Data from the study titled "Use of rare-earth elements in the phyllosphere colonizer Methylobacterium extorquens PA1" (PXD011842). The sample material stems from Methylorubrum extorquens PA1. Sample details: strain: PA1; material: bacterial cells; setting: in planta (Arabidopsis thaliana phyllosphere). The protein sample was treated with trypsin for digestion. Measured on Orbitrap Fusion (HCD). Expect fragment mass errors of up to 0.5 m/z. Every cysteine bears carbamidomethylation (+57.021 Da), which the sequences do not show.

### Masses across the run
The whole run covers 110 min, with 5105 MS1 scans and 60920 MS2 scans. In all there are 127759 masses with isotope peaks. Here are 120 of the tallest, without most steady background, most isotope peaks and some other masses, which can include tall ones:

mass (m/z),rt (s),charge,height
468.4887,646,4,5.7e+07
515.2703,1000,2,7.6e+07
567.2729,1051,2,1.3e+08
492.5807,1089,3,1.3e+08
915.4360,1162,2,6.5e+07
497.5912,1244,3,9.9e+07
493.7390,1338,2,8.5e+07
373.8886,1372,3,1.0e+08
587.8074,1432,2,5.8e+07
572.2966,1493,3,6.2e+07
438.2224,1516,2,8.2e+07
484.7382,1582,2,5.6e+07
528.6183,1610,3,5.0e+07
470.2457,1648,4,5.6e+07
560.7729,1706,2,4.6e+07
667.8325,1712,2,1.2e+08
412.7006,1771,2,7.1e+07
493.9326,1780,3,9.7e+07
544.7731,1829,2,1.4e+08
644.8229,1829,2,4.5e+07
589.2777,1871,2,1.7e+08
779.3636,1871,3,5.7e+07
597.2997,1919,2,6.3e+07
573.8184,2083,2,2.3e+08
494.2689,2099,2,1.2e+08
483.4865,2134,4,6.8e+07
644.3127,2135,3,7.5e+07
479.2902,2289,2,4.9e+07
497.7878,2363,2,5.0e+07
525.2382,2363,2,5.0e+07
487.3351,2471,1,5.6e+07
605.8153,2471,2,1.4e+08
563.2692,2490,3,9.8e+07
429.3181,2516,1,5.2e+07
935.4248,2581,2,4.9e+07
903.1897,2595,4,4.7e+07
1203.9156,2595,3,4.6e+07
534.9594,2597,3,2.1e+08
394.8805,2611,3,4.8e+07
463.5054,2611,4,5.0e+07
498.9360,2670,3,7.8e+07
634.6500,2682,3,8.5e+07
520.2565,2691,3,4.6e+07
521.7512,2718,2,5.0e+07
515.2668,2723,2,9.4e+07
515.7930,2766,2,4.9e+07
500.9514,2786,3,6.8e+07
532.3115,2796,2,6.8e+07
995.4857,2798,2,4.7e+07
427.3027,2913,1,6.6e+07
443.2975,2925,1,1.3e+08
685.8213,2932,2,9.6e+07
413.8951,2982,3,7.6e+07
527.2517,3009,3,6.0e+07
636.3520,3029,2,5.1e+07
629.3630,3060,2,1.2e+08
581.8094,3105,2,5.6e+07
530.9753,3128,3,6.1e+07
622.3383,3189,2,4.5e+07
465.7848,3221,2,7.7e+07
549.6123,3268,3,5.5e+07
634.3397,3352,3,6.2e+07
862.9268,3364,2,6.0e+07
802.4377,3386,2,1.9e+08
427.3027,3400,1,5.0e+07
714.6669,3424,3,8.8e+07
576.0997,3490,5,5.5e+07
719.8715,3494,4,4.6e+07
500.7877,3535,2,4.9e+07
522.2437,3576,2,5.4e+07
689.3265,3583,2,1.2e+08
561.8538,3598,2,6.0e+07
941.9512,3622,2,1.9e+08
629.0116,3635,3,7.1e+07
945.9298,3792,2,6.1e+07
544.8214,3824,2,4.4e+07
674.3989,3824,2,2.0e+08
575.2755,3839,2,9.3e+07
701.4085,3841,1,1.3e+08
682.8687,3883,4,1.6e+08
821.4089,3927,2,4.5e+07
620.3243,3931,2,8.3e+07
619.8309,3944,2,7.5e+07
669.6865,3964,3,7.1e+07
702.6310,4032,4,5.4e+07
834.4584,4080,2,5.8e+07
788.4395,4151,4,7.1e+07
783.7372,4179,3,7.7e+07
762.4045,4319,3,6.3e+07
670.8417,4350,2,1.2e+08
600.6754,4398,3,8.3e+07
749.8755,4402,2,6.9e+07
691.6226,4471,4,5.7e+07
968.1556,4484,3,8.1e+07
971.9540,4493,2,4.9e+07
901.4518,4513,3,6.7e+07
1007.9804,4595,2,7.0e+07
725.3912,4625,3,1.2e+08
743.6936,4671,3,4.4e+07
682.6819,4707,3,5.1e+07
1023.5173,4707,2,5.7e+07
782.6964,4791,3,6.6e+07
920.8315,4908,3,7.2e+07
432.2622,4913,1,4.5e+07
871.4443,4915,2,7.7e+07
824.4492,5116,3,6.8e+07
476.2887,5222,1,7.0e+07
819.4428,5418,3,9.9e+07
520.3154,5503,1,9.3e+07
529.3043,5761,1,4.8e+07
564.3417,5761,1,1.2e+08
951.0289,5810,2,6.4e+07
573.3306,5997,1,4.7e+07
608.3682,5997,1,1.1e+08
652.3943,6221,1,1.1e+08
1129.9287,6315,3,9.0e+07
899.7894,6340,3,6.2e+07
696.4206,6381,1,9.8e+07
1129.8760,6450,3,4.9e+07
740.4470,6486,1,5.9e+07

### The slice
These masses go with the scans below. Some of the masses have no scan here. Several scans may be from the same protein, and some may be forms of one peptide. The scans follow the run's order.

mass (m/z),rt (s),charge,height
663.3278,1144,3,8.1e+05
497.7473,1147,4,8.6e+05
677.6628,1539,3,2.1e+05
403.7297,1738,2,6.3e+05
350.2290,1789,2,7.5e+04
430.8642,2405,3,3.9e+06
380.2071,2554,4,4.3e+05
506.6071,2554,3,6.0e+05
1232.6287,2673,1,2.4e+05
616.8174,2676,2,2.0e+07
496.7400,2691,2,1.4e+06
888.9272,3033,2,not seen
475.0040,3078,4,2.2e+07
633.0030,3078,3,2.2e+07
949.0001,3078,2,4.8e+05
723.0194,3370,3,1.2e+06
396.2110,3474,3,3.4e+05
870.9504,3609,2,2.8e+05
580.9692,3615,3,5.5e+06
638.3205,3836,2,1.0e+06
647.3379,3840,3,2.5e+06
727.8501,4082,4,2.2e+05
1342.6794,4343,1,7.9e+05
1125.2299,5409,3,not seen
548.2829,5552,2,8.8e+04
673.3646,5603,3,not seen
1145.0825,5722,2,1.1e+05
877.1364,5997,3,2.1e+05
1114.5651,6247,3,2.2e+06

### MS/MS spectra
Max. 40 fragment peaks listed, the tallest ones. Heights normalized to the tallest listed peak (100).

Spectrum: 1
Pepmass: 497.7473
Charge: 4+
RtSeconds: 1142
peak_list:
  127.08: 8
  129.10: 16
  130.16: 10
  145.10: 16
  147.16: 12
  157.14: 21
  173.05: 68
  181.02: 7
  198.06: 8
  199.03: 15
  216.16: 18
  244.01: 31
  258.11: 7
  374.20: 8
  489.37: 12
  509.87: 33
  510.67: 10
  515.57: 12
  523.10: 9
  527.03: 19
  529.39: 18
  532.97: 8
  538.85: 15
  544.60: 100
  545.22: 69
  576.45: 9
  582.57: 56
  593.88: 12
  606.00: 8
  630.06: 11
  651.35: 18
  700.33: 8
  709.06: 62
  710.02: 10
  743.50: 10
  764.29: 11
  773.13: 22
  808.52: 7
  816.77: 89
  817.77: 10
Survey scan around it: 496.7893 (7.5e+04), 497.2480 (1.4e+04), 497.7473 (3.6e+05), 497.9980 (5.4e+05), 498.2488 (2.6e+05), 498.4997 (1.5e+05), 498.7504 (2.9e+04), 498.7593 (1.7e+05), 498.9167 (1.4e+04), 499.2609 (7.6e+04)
Interpreted peaks: y(14)^3 544.60, y(14)^2 816.77, b(2) 173.05, y(12)^2 709.06, y(15)^3 582.57, b(3) 244.01, y(13)^2 or y(7) 773.13, y(9)^2 529.39, y(11)^2 651.35, a(3) 216.16, a(2) 145.10, y(1)-18 129.10, y(10)^2 593.88, y(1) 147.16, b(14)^2 743.50, y(3) 374.20, y(16)^3 606.00, y(2)-17 258.11
Rank 1: DGAISQDDEKRQAAEVQK
Certainty: 0.99
Other possibilities: none close
Protein: Ribosome-recycling factor (frr, A9W4H6, Methylorubrum extorquens)

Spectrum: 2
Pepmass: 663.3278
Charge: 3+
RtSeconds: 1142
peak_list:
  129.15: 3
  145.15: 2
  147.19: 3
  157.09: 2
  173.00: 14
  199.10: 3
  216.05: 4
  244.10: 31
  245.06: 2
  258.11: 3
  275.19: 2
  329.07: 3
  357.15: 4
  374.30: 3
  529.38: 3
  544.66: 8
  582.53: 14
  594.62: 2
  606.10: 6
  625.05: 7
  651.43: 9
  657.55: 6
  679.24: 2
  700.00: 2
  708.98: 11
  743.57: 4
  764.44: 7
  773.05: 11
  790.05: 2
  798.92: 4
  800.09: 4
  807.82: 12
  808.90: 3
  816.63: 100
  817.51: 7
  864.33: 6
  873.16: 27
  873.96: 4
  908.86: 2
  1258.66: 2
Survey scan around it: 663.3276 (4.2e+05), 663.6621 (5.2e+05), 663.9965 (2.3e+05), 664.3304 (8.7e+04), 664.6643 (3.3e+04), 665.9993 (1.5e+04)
Same neutral mass as scan 1, in a different charge state and at about the same time. The peaks in common include scan 1's y(1), y(3), y(9)^2, y(11)^2, y(12)^2, y(14)^2, y(14)^3 and y(15)^3.
Interpreted peaks: y(14)^2 816.63, b(3) 244.10, y(15)^2 873.16, b(2) 173.00, y(15)^3 582.53, b(15)^2 807.82, y(13)^2 773.05, y(12)^2 708.98, y(11)^2 651.43, y(14)^3 544.66, b(14)^2 743.57, b(15)-18^2 798.92, a(3) 216.05, y(3) 374.30, y(9)^2 529.38, y(1) 147.19, y(2)-17 258.11, y(2) 275.19, a(2) 145.15, y(12)-18^2 700.00
Rank 1: DGAISQDDEKRQAAEVQK
Certainty: 0.99
Other possibilities: none close
Protein: Ribosome-recycling factor (frr, A9W4H6, Methylorubrum extorquens)

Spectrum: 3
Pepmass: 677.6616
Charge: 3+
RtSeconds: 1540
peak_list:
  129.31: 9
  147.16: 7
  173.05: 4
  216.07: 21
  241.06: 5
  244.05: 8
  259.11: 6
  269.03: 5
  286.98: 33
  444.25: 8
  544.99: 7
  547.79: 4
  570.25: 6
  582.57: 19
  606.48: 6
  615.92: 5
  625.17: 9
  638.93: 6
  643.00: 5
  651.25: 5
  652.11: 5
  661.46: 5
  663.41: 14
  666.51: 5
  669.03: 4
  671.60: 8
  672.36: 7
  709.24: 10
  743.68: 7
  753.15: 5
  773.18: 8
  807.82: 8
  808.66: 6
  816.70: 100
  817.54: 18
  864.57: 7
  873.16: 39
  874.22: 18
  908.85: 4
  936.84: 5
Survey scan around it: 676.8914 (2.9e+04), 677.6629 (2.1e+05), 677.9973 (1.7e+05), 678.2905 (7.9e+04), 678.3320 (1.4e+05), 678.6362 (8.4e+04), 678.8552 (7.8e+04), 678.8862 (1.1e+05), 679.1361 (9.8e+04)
Interpreted peaks: y(14)^2 816.70, y(15)^2 873.16, b(3) 286.98, b(2) 216.07, y(15)^3 582.57, y(12)^2 709.24, y(17)^3 625.17, parent-18^3 671.60, y(14)-17^2 or y(14)-18^2 807.82, y(1) 147.16, a(3) 259.11, y(11)^2 651.25, b(3)-18 269.03, y(17)^2 936.84
Rank 1: (+43.01)-DGAISQDDEKRQAAEVQK
Certainty: 0.35
Other possibilities: none close
Protein: Ribosome-recycling factor (frr, A9W4H6, Methylorubrum extorquens), if the peptide is right

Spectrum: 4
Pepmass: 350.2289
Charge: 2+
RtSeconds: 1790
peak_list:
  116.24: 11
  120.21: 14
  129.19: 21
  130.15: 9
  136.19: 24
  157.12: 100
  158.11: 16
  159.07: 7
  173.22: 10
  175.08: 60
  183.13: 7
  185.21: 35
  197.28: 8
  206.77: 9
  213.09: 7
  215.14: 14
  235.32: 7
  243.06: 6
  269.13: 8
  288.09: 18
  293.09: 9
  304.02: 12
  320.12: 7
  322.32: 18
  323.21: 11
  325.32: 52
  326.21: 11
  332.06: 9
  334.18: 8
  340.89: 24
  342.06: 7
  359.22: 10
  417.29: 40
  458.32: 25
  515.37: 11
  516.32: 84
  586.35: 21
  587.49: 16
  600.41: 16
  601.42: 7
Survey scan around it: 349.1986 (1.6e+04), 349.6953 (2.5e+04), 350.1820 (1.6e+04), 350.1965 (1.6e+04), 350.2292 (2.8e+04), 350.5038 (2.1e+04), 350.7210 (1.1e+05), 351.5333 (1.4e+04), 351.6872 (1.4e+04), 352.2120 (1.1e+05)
Interpreted peaks: b(2) 157.12, y(1) 175.08, y(2) 288.09, y(6) 600.41, y(3) 359.22, y(6) isotope 601.42
Rank 1: VGAIAIR
Certainty: 0.45
Other possibilities: VGALAIR - 0.45
Mass alone cannot separate the I and L versions.
Protein: DUF112 domain-containing protein (BK022_00955, A0A1S1P5C8, Methylorubrum extorquens)

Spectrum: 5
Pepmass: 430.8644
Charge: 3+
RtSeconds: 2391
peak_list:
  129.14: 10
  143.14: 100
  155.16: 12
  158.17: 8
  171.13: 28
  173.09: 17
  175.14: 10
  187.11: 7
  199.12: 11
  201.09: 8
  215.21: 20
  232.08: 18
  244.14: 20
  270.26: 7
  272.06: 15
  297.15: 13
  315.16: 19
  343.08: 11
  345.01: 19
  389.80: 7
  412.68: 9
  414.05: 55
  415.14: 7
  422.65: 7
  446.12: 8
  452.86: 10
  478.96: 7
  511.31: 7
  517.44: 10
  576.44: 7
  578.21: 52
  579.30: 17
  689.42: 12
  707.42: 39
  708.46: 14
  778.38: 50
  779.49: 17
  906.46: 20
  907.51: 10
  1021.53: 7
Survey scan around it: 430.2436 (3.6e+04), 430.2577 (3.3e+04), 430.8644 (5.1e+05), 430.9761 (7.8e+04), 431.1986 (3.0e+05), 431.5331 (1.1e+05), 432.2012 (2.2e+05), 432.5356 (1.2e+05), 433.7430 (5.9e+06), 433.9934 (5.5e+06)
Interpreted peaks: -
Rank 1: none found

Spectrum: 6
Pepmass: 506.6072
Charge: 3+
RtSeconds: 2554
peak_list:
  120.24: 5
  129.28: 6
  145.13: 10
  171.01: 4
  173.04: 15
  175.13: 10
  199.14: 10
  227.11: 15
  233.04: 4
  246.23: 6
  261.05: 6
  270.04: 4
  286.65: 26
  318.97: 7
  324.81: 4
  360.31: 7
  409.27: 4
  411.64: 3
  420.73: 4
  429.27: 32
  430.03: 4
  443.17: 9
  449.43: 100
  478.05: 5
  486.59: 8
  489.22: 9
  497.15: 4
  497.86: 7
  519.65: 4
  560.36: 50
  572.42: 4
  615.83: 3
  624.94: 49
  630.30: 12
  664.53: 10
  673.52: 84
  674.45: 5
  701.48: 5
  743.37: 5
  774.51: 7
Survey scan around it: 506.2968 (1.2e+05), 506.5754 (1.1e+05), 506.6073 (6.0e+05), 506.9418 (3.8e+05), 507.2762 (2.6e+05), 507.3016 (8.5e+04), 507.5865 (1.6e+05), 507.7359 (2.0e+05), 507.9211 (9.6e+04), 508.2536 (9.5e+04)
Interpreted peaks: y(11)^3 449.43, y(11)^2 673.52, y(9)^2 560.36, y(10)^2 624.94, y(7)^2 429.27, y(7)^3 or y(4)^2 286.65, b(2) 173.04, y(1) 175.13, a(2) 145.13, y(11)-18^2 664.53, y(8)^2 486.59, b(7) 774.51, imm F 120.24, y(4) 572.42, b(3) 270.04
Rank 1: ATPEFDLGDIKRR
Certainty: 0.99
Other possibilities: none close
Protein: Ribosome-recycling factor (frr, A9W4H6, Methylorubrum extorquens)

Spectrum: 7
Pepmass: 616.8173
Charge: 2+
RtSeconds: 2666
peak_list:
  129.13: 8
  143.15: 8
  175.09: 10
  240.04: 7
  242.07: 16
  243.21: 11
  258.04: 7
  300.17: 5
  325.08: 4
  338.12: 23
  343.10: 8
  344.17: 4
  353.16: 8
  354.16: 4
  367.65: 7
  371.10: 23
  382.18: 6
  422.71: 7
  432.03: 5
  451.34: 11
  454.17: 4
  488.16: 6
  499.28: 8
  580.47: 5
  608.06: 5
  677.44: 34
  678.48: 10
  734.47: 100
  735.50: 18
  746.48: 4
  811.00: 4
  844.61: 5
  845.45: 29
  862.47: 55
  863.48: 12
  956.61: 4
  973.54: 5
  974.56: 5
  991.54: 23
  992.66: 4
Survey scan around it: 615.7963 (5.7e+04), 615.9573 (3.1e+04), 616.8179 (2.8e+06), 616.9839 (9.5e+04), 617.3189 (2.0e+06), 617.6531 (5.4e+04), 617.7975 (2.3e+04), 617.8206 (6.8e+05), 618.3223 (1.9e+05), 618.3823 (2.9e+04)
Interpreted peaks: y(6) 734.47, y(7) 862.47, y(5) 677.44, y(7)-17 845.45, y(2) 338.12, b(4) 371.10, y(8) 991.54, y(6) isotope 735.50, b(3) 242.07, y(7) isotope 863.48, y(3) 451.34, y(1) 175.09, y(5) isotope 678.48, b(2) 129.13, a(4) 343.10, b(5) 499.28, b(4)-18 353.16, y(6)^2 367.65, y(8)-18 973.54, y(4) 580.47, parent-18^2 608.06, y(7)^2 432.03, y(7)-18 844.61, y(8) isotope 992.66
Rank 1: AGLEQGPELYR
Certainty: 0.99
Other possibilities: none close
Protein: Putative zink-containing alcohol dehydrogenase (TK0001_3566, A0A2N9AS35, Methylorubrum extorquens)

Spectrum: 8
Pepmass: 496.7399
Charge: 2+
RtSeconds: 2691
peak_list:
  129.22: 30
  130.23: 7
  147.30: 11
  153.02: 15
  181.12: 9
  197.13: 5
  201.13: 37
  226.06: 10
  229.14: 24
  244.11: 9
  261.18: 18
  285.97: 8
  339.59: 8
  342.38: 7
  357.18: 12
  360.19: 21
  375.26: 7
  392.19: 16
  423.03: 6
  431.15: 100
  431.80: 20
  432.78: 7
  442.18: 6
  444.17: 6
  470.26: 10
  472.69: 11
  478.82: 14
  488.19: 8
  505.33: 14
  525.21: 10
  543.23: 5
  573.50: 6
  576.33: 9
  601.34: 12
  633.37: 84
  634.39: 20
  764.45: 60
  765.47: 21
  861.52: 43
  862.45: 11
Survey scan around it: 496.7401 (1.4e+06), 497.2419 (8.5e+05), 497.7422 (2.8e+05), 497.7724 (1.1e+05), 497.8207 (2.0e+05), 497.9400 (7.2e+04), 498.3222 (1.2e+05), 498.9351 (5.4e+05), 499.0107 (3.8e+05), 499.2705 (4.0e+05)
Interpreted peaks: y(8)^2 431.15, y(6) 633.37, y(7) 764.45, y(8) 861.52, a(2) 201.13, y(1)-18 129.22, b(2) 229.14, y(7) isotope 765.47, b(3) 360.19, y(6) isotope 634.39, y(2) 261.18, y(3) 392.19, y(4) 505.33, b(6) 601.34, y(1) 147.30, y(8) isotope 862.45, b(5)-18 470.26, y(5) 576.33, b(3)-18 342.38, y(3)-17 375.26
Rank 1: MPMGALMNK
Certainty: 0.99
Other possibilities: none close
Protein: Putative zink-containing alcohol dehydrogenase (TK0001_3566, A0A2N9AS35, Methylorubrum extorquens)

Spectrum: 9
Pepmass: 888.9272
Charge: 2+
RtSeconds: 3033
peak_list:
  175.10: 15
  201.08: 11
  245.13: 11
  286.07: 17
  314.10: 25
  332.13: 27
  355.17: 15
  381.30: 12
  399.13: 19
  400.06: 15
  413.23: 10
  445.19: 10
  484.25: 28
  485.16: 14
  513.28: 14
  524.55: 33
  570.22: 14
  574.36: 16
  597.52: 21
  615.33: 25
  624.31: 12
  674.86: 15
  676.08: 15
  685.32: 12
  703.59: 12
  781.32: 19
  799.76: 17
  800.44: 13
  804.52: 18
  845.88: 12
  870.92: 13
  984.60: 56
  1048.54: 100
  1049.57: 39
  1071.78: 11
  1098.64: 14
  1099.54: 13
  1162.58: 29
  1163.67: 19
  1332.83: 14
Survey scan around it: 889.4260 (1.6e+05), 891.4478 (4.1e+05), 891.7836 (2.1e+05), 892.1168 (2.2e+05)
Interpreted peaks: y(9) 1048.54, y(9) isotope 1049.57, y(9)^2 524.55, y(10) 1162.58, b(5)-18 484.25, b(3) 332.13, b(6) 615.33, b(3)-18 314.10, y(10) isotope 1163.67, y(7) 804.52, y(5) 574.36, y(1) 175.10, y(12) 1332.83, y(6) 703.59, y(6)-18 685.32, b(4) 445.19
Rank 1: ESDLGLNPM(+15.99)TEGQTIR
Certainty: 0.99
Other possibilities: none close
Protein: Ribosome-recycling factor (frr, A9W4H6, Methylorubrum extorquens)

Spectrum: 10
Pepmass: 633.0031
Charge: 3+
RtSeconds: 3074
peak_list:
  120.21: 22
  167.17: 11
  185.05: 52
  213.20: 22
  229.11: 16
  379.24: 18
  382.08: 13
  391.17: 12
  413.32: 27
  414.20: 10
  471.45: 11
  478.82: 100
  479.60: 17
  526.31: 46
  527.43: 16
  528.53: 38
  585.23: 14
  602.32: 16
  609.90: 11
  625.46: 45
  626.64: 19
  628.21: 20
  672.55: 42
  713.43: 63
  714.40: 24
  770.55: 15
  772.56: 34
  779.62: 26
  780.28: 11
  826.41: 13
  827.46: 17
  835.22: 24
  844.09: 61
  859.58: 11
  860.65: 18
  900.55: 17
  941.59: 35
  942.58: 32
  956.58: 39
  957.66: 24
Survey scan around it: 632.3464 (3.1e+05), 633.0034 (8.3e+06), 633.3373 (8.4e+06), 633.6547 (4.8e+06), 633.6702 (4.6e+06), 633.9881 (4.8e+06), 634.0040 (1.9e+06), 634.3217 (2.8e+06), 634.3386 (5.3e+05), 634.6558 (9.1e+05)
Interpreted peaks: y(8)^2 478.82, b(6) 713.43, y(4) 526.31, y(5) 625.46, y(8) 956.58, b(8) 941.59, y(6) 772.56, y(3) 413.32, b(6) isotope 714.40, y(8) isotope 957.66, imm F 120.21, y(5) isotope 626.64, y(4) isotope 527.43, b(5) 585.23, b(7) 826.41, y(7) 859.58, b(8)^2 471.45, y(3) isotope 414.20
Rank 1: RIEEGQIDPSFVITHR
Certainty: 0.99
Other possibilities: none close
Protein: Putative zink-containing alcohol dehydrogenase (TK0001_3566, A0A2N9AS35, Methylorubrum extorquens)

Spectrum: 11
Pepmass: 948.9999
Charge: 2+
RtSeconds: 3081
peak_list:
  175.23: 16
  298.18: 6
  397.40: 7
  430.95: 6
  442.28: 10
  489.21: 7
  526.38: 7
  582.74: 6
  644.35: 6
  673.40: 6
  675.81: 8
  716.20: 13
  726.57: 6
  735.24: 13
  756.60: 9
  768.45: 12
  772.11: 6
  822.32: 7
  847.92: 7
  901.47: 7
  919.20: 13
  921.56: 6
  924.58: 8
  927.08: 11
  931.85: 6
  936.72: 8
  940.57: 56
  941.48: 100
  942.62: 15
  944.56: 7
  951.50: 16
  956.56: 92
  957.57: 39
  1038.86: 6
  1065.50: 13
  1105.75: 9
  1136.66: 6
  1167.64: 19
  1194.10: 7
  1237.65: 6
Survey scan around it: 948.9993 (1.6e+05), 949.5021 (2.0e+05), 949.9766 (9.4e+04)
Same neutral mass as scan 10, in a different charge state and at about the same time. Recurring here: that scan's b(8), y(4) and y(8).
Interpreted peaks: b(8) 941.48, y(8) 956.56, y(8) isotope 957.57, y(10)-17 1167.64, y(1) 175.23, b(8) isotope 942.62, b(8)-17 924.58, y(4) 526.38
Rank 1: RIEEGQIDPSFVITHR
Certainty: 0.90
Other possibilities: none close
Protein: Putative zink-containing alcohol dehydrogenase (TK0001_3566, A0A2N9AS35, Methylorubrum extorquens)

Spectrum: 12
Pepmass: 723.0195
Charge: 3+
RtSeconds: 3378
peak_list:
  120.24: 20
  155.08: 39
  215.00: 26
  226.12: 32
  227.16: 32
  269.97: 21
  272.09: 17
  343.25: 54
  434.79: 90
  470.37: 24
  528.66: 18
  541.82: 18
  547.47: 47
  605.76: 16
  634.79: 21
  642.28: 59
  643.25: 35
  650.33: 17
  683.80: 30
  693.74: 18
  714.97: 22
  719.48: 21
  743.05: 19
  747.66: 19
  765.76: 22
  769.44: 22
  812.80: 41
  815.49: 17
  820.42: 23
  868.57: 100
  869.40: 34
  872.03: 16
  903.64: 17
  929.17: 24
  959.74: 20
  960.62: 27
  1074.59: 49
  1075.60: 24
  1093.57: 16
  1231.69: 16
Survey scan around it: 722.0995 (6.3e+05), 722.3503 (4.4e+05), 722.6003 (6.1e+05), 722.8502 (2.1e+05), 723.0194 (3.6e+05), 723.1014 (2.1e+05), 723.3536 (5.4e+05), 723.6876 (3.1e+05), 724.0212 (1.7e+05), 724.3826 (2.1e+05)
Interpreted peaks: y(8) 868.57, y(8)^2 434.79, y(6) 642.28, y(3) 343.25, b(10) 1074.59, y(11)^2 547.47, y(8) isotope 869.40, y(9)^2 470.37, b(10) isotope 1075.60, b(9) 959.74, imm F 120.24, b(13)^2 650.33, y(11) 1093.57, b(12)-18^2 605.76
Rank 1: RVDAVVDGFDPGAPEPSDPAR
Certainty: 0.90
Other possibilities: none close
Protein: Uncharacterized protein (KEC54_15285, A0AAX3WA50, Methylorubrum extorquens)

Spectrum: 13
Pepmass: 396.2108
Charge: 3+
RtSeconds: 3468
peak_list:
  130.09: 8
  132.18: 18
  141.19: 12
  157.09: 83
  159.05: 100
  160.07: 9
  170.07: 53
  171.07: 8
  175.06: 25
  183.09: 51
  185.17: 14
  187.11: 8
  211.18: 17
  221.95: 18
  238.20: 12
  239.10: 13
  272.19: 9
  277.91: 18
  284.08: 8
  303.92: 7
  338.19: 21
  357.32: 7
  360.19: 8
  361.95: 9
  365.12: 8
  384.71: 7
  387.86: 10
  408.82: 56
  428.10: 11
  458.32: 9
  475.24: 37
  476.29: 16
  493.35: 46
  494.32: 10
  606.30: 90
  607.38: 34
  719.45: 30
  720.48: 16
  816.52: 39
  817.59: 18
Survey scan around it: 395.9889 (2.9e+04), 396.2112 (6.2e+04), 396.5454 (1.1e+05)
Interpreted peaks: imm W 159.05, y(4) 606.30, y(1)-18 or a(2) 157.09, y(6)^2 408.82, y(2)^2 170.07, y(6) 816.52, y(3) 475.24, y(4) isotope 607.38, y(5) 719.45, y(1) 175.06, y(2) 338.19, y(6) isotope 817.59, y(5) isotope 720.48, y(3) isotope 476.29, b(2) 185.17, y(3)^2 238.20, y(3)-17 458.32, y(5)^2 360.19, y(4)^2 303.92
Rank 1: ALWPIMHYR
Certainty: 0.99
Other possibilities: none close
Protein: Trehalose-6-phosphate synthase (otsA, A0A1S1P7S5, Methylorubrum extorquens)

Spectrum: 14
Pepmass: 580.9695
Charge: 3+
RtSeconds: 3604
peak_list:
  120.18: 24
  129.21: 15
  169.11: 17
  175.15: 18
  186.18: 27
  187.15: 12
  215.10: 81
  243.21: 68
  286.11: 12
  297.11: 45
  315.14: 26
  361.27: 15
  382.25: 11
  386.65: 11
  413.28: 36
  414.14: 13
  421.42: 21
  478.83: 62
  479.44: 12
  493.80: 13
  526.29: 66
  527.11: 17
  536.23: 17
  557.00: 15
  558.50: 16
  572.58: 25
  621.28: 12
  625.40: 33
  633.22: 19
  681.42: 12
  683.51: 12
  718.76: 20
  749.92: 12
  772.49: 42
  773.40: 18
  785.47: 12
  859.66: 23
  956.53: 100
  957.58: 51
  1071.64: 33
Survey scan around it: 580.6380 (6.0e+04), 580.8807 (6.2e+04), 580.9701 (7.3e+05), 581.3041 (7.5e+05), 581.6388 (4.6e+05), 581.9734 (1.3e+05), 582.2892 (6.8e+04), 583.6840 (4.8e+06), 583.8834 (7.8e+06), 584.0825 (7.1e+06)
Relative to scan 11, the neutral mass is about 156.10 Da lighter. The peaks in common include scan 11's y(1), y(4) and y(8). Shifted by that mass: that scan's b(8) to 785.47 (b(7) here).
Interpreted peaks: y(8) 956.53, a(2) 215.10, b(2) 243.21, y(4) 526.29, y(8)^2 478.83, y(8) isotope 957.58, y(6) 772.49, y(3) 413.28, y(9) 1071.64, y(5) 625.40, imm F 120.18, y(7) 859.66, y(7)-18^2 421.42, y(1) 175.15, y(6) isotope 773.40, y(4) isotope 527.11, y(9)^2 536.23, y(3) isotope 414.14, b(7) 785.47, y(13)^2 749.92
Rank 1: IEEGQIDPSFVITHR
Certainty: 0.99
Other possibilities: none close
Protein: Putative zink-containing alcohol dehydrogenase (TK0001_3566, A0A2N9AS35, Methylorubrum extorquens)

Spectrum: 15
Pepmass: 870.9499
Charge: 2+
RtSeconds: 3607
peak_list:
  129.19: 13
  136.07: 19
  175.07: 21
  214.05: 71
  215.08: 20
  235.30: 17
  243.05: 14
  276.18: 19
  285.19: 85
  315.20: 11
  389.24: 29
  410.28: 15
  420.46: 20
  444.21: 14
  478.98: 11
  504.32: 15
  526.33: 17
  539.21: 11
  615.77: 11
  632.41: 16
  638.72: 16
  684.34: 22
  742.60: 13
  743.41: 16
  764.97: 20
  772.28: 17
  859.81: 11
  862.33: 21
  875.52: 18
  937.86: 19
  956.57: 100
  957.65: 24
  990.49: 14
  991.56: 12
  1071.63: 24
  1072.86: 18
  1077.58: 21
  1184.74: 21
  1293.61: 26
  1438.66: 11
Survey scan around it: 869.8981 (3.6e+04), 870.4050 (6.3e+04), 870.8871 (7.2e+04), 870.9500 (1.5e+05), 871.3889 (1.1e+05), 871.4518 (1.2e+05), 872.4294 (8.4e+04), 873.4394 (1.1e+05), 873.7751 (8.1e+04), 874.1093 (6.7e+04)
Same neutral mass as scan 14, in a different charge state and at about the same time. Recurring here: scan 14's b(2), y(1), y(4), y(6), y(8), y(8)^2 and y(9).
Interpreted peaks: y(8) 956.57, y(9) 1071.63, y(8) isotope 957.65, y(1) 175.07, y(10) 1184.74, y(4) 526.33, y(6) 772.28, b(2) 243.05, b(5)-18 539.21, y(8)^2 478.98
Rank 1: IEEGQIDPSFVITHR
Certainty: 0.99
Other possibilities: none close
Protein: Putative zink-containing alcohol dehydrogenase (TK0001_3566, A0A2N9AS35, Methylorubrum extorquens)

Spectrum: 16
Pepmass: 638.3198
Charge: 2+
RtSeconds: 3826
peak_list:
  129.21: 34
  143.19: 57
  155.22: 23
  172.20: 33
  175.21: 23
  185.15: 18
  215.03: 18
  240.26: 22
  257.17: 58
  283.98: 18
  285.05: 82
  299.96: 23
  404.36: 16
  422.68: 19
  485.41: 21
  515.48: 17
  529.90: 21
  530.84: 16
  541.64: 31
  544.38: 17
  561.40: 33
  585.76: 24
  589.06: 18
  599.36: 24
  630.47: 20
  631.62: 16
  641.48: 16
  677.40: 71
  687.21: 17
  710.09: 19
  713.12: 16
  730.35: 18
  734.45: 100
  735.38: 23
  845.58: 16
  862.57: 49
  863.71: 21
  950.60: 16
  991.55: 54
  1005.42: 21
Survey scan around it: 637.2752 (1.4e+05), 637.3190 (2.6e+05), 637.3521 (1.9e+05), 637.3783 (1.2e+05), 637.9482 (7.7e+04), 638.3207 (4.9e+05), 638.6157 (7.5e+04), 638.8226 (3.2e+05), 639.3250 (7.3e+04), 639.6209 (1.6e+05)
Relative to scan 7, this peptide measures about 43.00 Da heavier. The peaks in common include scan 7's y(1), y(5), y(6), y(7) and y(8). Shifted by that mass: scan 7's b(2) to 172.20, b(3) to 285.05.
Interpreted peaks: y(6) 734.45, b(3) 285.05, y(5) 677.40, a(3) 257.17, y(8) 991.55, y(7) 862.57, b(2) 172.20, b(6) 599.36, y(6) isotope 735.38, y(1) 175.21, y(7) isotope 863.71
Rank 1: (+43.01)-AGLEQGPELYR
Certainty: 0.75
Other possibilities: none close
Protein: Putative zink-containing alcohol dehydrogenase (TK0001_3566, A0A2N9AS35, Methylorubrum extorquens), if the peptide is right

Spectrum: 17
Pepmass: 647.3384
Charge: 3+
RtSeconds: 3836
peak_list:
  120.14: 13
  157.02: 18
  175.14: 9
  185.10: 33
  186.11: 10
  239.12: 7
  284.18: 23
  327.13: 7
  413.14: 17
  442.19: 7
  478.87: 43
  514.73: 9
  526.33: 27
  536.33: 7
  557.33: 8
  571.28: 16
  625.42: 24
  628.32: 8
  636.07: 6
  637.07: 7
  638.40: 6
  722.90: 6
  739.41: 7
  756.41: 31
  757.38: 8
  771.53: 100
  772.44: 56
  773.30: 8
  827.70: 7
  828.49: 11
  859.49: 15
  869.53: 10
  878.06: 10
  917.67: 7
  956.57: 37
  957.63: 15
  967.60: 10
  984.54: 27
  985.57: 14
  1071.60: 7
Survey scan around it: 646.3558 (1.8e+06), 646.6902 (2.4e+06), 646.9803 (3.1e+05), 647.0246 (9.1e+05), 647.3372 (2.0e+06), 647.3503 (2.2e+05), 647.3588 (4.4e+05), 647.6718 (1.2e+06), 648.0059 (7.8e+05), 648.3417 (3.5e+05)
Relative to scan 10, the neutral mass is about 43.01 Da heavier. The peaks in common include that scan's y(3), y(4), y(5), y(6), y(7), y(8) and y(8)^2. Shifted by that mass: that scan's b(5) to 628.32, b(6) to 756.41, b(7) to 869.53, b(8) to 984.54.
Interpreted peaks: y(6) 772.44, y(8)^2 478.87, y(8) 956.57, b(6) 756.41, y(4) 526.33, b(8) 984.54, y(5) 625.42, y(3) 413.14, b(4) 571.28, y(7) 859.49, y(8) isotope 957.63, b(8) isotope 985.57, imm F 120.14, b(7) 869.53, y(1) 175.14, b(5) 628.32, b(6) isotope 757.38, y(6) isotope 773.30, b(6)-17 739.41, y(9)^2 536.33, b(3) 442.19, y(9) 1071.60
Rank 1: (+43.01)-RIEEGQIDPSFVITHR
Certainty: 0.65
Other possibilities: none close
Protein: Putative zink-containing alcohol dehydrogenase (TK0001_3566, A0A2N9AS35, Methylorubrum extorquens), if the peptide is right

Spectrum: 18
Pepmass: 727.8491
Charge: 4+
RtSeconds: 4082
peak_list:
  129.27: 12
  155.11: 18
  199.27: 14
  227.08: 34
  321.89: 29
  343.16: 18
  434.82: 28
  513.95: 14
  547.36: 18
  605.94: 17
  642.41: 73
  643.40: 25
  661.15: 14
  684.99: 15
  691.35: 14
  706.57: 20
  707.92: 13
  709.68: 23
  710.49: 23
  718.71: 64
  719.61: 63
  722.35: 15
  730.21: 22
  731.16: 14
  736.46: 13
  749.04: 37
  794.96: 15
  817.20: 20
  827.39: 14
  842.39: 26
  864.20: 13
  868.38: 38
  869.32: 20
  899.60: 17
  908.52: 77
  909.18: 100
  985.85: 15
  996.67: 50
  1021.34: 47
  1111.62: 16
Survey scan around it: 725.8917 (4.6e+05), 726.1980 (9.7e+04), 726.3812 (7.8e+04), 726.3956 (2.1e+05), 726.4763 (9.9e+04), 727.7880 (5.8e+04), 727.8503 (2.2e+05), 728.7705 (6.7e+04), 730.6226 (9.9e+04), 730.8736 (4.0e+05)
Relative to scan 12, the neutral mass is about 741.33 Da heavier. Shared peaks include scan 12's y(3), y(6), y(8), y(8)^2 and y(11)^2. Moved by the same mass, divided by the ion's charge: scan 12's b(13)^2 to 1021.34 (b(20)^2 here).
Interpreted peaks: b(17)^2 908.52, y(6) 642.41, y(10) 996.67, b(20)^2 1021.34, y(8) 868.38, b(14)^2 749.04, y(6)^2 321.89, y(8)^2 434.82, b(16)-17^2 or b(16)-18^2 842.39, y(6) isotope 643.40, y(8) isotope 869.32, y(3) 343.16, y(11)^2 547.36, b(19)^2 985.85, b(13)^2 691.35
Rank 1: NAGDLDRRVDAVVDGFDPGAPEPSDPAR
Certainty: 0.90
Other possibilities: none close
Protein: Uncharacterized protein (KEC54_15285, A0AAX3WA50, Methylorubrum extorquens)

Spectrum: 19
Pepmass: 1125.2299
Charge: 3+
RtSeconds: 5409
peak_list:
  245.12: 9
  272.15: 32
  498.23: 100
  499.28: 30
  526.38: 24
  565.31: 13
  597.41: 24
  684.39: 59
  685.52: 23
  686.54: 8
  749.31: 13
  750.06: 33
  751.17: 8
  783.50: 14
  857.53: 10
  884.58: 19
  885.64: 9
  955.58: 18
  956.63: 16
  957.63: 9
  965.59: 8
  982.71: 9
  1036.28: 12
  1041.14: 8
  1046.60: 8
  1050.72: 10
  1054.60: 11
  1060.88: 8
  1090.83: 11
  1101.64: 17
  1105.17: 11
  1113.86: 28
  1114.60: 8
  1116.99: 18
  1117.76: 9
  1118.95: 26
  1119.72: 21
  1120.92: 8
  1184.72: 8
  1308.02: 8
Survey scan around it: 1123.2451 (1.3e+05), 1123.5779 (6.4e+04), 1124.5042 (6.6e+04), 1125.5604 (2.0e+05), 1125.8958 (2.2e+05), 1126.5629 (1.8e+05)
Interpreted peaks: y(4) 498.23, y(6) 684.39, y(2) 272.15, y(4) isotope 499.28, y(5) 597.41, y(6) isotope 685.52, y(8) 884.58, y(9) 955.58, y(7) 783.50, b(6)-18 565.31, y(10) 1054.60, y(16)-18^2 857.53, y(8) isotope 885.64, b(20)^2 1060.88, y(20)-18^2 1046.60
Rank 1: ATPSLLDPIQVEAYGSSM(+15.99)PM(+15.99)AQVATVSVPEPR
Certainty: 0.90
Other possibilities: none close
Protein: Ribosome-recycling factor (frr, A9W4H6, Methylorubrum extorquens)

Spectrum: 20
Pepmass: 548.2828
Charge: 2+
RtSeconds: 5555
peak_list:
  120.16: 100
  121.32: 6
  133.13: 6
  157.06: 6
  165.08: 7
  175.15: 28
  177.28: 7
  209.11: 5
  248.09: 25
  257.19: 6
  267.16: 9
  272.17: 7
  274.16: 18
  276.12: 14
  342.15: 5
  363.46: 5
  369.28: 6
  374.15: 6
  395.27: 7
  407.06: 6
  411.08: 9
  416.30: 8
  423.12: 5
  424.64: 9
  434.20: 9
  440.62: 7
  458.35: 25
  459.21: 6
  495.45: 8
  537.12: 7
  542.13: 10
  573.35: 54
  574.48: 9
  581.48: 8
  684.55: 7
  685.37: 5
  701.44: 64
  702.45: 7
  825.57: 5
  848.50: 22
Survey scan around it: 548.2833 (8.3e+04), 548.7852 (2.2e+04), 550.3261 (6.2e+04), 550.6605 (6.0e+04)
Interpreted peaks: y(1) 175.15, a(3) 248.09, b(3) 276.12, y(8)^2 411.08, a(2) 177.28, y(2) 272.17, y(1)-18 157.06, y(4)-17 423.12
Rank 1: FGAPDPAPAPR
Certainty: 0.35
Other possibilities: none close
Protein: Heparinase II/III family protein (KEC54_03400, A0AAX3WGR1, Methylorubrum extorquens), if the peptide is right

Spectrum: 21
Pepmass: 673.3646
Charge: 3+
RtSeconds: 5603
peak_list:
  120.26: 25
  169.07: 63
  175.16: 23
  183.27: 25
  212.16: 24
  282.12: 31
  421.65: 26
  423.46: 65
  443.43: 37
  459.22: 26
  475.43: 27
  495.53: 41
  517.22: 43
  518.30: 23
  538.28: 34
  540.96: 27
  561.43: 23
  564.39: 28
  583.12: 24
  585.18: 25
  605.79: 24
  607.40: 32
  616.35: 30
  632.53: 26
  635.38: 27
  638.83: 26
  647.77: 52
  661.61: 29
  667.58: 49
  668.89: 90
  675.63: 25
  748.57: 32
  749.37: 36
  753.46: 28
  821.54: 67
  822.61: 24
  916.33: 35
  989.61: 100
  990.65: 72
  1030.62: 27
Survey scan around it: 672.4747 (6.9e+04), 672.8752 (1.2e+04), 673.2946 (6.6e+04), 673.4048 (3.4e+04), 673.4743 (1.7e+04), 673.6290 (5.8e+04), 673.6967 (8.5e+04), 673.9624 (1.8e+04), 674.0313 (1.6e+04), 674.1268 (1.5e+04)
Interpreted peaks: y(9) 989.61, y(9) isotope 990.65, y(7) 821.54, b(8)^2 423.46, parent-18^3 667.58, y(9)^2 495.53, b(5) 538.28, b(7) 748.57, b(6) 635.38, b(9)^2 459.22, imm F 120.26, y(7) isotope 822.61, y(5) 561.43, y(1) 175.16
Rank 1: HDVSVPIPAIPAFLEAADR
Certainty: 0.70
Other possibilities: none close
Protein: FAD-binding oxidoreductase (KEC54_00880, A0AAX3WFI2, Methylorubrum extorquens), if the peptide is right

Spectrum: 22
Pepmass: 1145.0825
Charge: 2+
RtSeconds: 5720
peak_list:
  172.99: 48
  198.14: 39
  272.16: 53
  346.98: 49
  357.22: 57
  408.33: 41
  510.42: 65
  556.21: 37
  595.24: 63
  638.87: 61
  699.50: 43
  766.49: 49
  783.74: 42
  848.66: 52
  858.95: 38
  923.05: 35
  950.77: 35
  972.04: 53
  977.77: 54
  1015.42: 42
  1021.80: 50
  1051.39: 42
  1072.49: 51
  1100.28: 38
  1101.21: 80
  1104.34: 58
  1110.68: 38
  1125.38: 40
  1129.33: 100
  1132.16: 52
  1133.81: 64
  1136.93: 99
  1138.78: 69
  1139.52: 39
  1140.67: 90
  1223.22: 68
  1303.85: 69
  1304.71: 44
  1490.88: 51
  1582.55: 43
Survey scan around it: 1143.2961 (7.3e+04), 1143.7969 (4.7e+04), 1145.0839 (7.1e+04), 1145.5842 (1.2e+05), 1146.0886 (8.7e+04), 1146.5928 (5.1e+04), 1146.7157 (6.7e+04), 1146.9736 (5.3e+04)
Interpreted peaks: y(11) 1303.85, y(4) 510.42, b(3) 272.16, y(7) 848.66, y(11) isotope 1304.71, b(6) 556.21
Rank 1: VGDINGMLGEPAWTPIQYVTK
Certainty: 0.90
Other possibilities: none close
Protein: Trehalose-6-phosphate synthase (otsA, A0A1S1P7S5, Methylorubrum extorquens)

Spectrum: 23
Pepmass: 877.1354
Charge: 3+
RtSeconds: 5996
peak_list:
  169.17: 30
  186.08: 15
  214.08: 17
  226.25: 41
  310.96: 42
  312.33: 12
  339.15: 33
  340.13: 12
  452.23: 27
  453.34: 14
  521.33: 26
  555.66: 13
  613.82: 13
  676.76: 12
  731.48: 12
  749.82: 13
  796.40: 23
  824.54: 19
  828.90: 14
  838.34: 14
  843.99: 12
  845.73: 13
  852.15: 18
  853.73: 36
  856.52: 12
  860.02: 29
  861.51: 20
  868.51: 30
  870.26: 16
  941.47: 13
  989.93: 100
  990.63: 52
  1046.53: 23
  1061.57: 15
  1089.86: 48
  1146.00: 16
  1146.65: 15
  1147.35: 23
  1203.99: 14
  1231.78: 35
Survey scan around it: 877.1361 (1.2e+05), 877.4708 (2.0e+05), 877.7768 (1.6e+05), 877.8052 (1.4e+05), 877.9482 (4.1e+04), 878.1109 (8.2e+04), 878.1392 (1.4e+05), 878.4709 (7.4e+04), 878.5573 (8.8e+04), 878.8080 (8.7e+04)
Interpreted peaks: y(19)^2 989.93, y(21)^2 1089.86, b(3) 226.25, b(4) 339.15, b(2) 169.17, b(5) 452.23, b(6)-18 or y(15)^3 521.33, y(20)^2 1046.53, y(8) 861.51, y(22)^2 1146.00, y(18)^2 941.47, b(8)-18 731.48
Rank 1: PAGILSIPGVYGGLVDKMPMGALMNK
Certainty: 0.90
Other possibilities: none close
Protein: Putative zink-containing alcohol dehydrogenase (TK0001_3566, A0A2N9AS35, Methylorubrum extorquens)

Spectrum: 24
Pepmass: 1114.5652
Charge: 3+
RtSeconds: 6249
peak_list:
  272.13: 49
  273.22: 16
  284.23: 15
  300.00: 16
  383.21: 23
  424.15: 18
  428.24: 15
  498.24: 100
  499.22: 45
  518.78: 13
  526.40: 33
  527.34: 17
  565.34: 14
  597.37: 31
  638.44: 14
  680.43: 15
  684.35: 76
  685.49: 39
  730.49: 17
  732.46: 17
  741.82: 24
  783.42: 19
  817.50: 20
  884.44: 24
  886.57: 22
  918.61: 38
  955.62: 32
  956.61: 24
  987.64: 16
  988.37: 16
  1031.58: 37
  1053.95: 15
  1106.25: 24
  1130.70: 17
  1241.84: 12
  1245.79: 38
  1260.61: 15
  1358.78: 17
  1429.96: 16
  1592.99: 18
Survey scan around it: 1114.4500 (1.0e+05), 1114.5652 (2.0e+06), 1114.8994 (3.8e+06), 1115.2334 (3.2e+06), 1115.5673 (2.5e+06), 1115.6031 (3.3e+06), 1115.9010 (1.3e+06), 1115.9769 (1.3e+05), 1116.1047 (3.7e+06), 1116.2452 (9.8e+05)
Relative to scan 19, this peptide measures about 31.99 Da lighter. Shared peaks include scan 19's y(2), y(4), y(5), y(6), y(7), y(8) and y(9).
Interpreted peaks: y(4) 498.24, y(6) 684.35, y(2) 272.13, y(4) isotope 499.22, y(6) isotope 685.49, y(9) 955.62, y(5) 597.37, y(9) isotope 956.61, y(8) 884.44, y(3)-18 383.21, y(7) 783.42, b(7)-18 680.43, b(6)-18 565.34, b(10)^2 or y(10)-18^2 518.78
Rank 1: ATPSLLDPIQVEAYGSSMPMAQVATVSVPEPR
Certainty: 0.90
Other possibilities: none close
Protein: Ribosome-recycling factor (frr, A9W4H6, Methylorubrum extorquens)

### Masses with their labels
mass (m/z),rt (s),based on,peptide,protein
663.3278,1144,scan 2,DGAISQDDEKRQAAEVQK,frr
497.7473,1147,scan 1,DGAISQDDEKRQAAEVQK,frr
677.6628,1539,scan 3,(+43.01)-DGAISQDDEKRQAAEVQK (only a guess),"frr, if the peptide is right"
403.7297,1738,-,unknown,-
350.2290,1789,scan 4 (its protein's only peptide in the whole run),VGAIAIR (I or L uncertain),DUF112 domain-containing protein (A0A1S1P5C8) (rests on one peptide)
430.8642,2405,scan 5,unknown,-
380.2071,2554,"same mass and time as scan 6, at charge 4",ATPEFDLGDIKRR,frr
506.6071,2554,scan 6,ATPEFDLGDIKRR,frr
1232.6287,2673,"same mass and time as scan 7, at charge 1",AGLEQGPELYR,Putative zink-containing alcohol dehydrogenase (A0A2N9AS35)
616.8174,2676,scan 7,AGLEQGPELYR,Putative zink-containing alcohol dehydrogenase (A0A2N9AS35)
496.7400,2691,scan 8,MPMGALMNK,Putative zink-containing alcohol dehydrogenase (A0A2N9AS35)
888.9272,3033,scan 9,ESDLGLNPM(+15.99)TEGQTIR,frr
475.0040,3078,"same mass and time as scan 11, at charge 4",RIEEGQIDPSFVITHR,Putative zink-containing alcohol dehydrogenase (A0A2N9AS35)
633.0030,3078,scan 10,RIEEGQIDPSFVITHR,Putative zink-containing alcohol dehydrogenase (A0A2N9AS35)
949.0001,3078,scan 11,RIEEGQIDPSFVITHR,Putative zink-containing alcohol dehydrogenase (A0A2N9AS35)
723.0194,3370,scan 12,RVDAVVDGFDPGAPEPSDPAR,Uncharacterized protein (A0AAX3WA50)
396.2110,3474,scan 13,ALWPIMHYR,otsA
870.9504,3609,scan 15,IEEGQIDPSFVITHR,Putative zink-containing alcohol dehydrogenase (A0A2N9AS35)
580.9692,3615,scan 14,IEEGQIDPSFVITHR,Putative zink-containing alcohol dehydrogenase (A0A2N9AS35)
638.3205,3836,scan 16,(+43.01)-AGLEQGPELYR (uncertain),"Putative zink-containing alcohol dehydrogenase (A0A2N9AS35), if the peptide is right"
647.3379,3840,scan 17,(+43.01)-RIEEGQIDPSFVITHR (uncertain),"Putative zink-containing alcohol dehydrogenase (A0A2N9AS35), if the peptide is right"
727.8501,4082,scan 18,NAGDLDRRVDAVVDGFDPGAPEPSDPAR,Uncharacterized protein (A0AAX3WA50)
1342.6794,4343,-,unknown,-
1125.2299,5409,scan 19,ATPSLLDPIQVEAYGSSM(+15.99)PM(+15.99)AQVATVSVPEPR,frr
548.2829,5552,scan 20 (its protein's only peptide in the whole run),FGAPDPAPAPR (only a guess),"Heparinase II/III family protein (A0AAX3WGR1), if the peptide is right (rests on one peptide)"
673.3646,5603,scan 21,HDVSVPIPAIPAFLEAADR (uncertain),"FAD-binding oxidoreductase (A0AAX3WFI2), if the peptide is right"
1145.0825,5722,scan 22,VGDINGMLGEPAWTPIQYVTK,otsA
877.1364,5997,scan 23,PAGILSIPGVYGGLVDKMPMGALMNK,Putative zink-containing alcohol dehydrogenase (A0A2N9AS35)
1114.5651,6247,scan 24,ATPSLLDPIQVEAYGSSMPMAQVATVSVPEPR,frr

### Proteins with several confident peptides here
- Scans 1, 2, 6, 9, 19 and 24: 4 peptides of Ribosome-recycling factor (frr, A9W4H6, Methylorubrum extorquens). These scans cover residues 2-14, 34-65, 86-101 and 147-164 of its 187 residues. Scan 3 may belong here too.
- Scans 7, 8, 10, 11, 14, 15 and 23: 5 peptides of Putative zink-containing alcohol dehydrogenase (TK0001_3566, A0A2N9AS35, Methylorubrum extorquens). These scans cover residues 302-327 and 348-374 of its 390 residues. Scans 16 and 17 may belong here too.
- Scans 12 and 18: 2 peptides of Uncharacterized protein (KEC54_15285, A0AAX3WA50, Methylorubrum extorquens). These scans cover residues 25-52 of its 90 residues.
- Scans 13 and 22: 2 peptides of Trehalose-6-phosphate synthase (otsA, A0A1S1P7S5, Methylorubrum extorquens). These scans cover residues 87-95 and 322-342 of its 474 residues.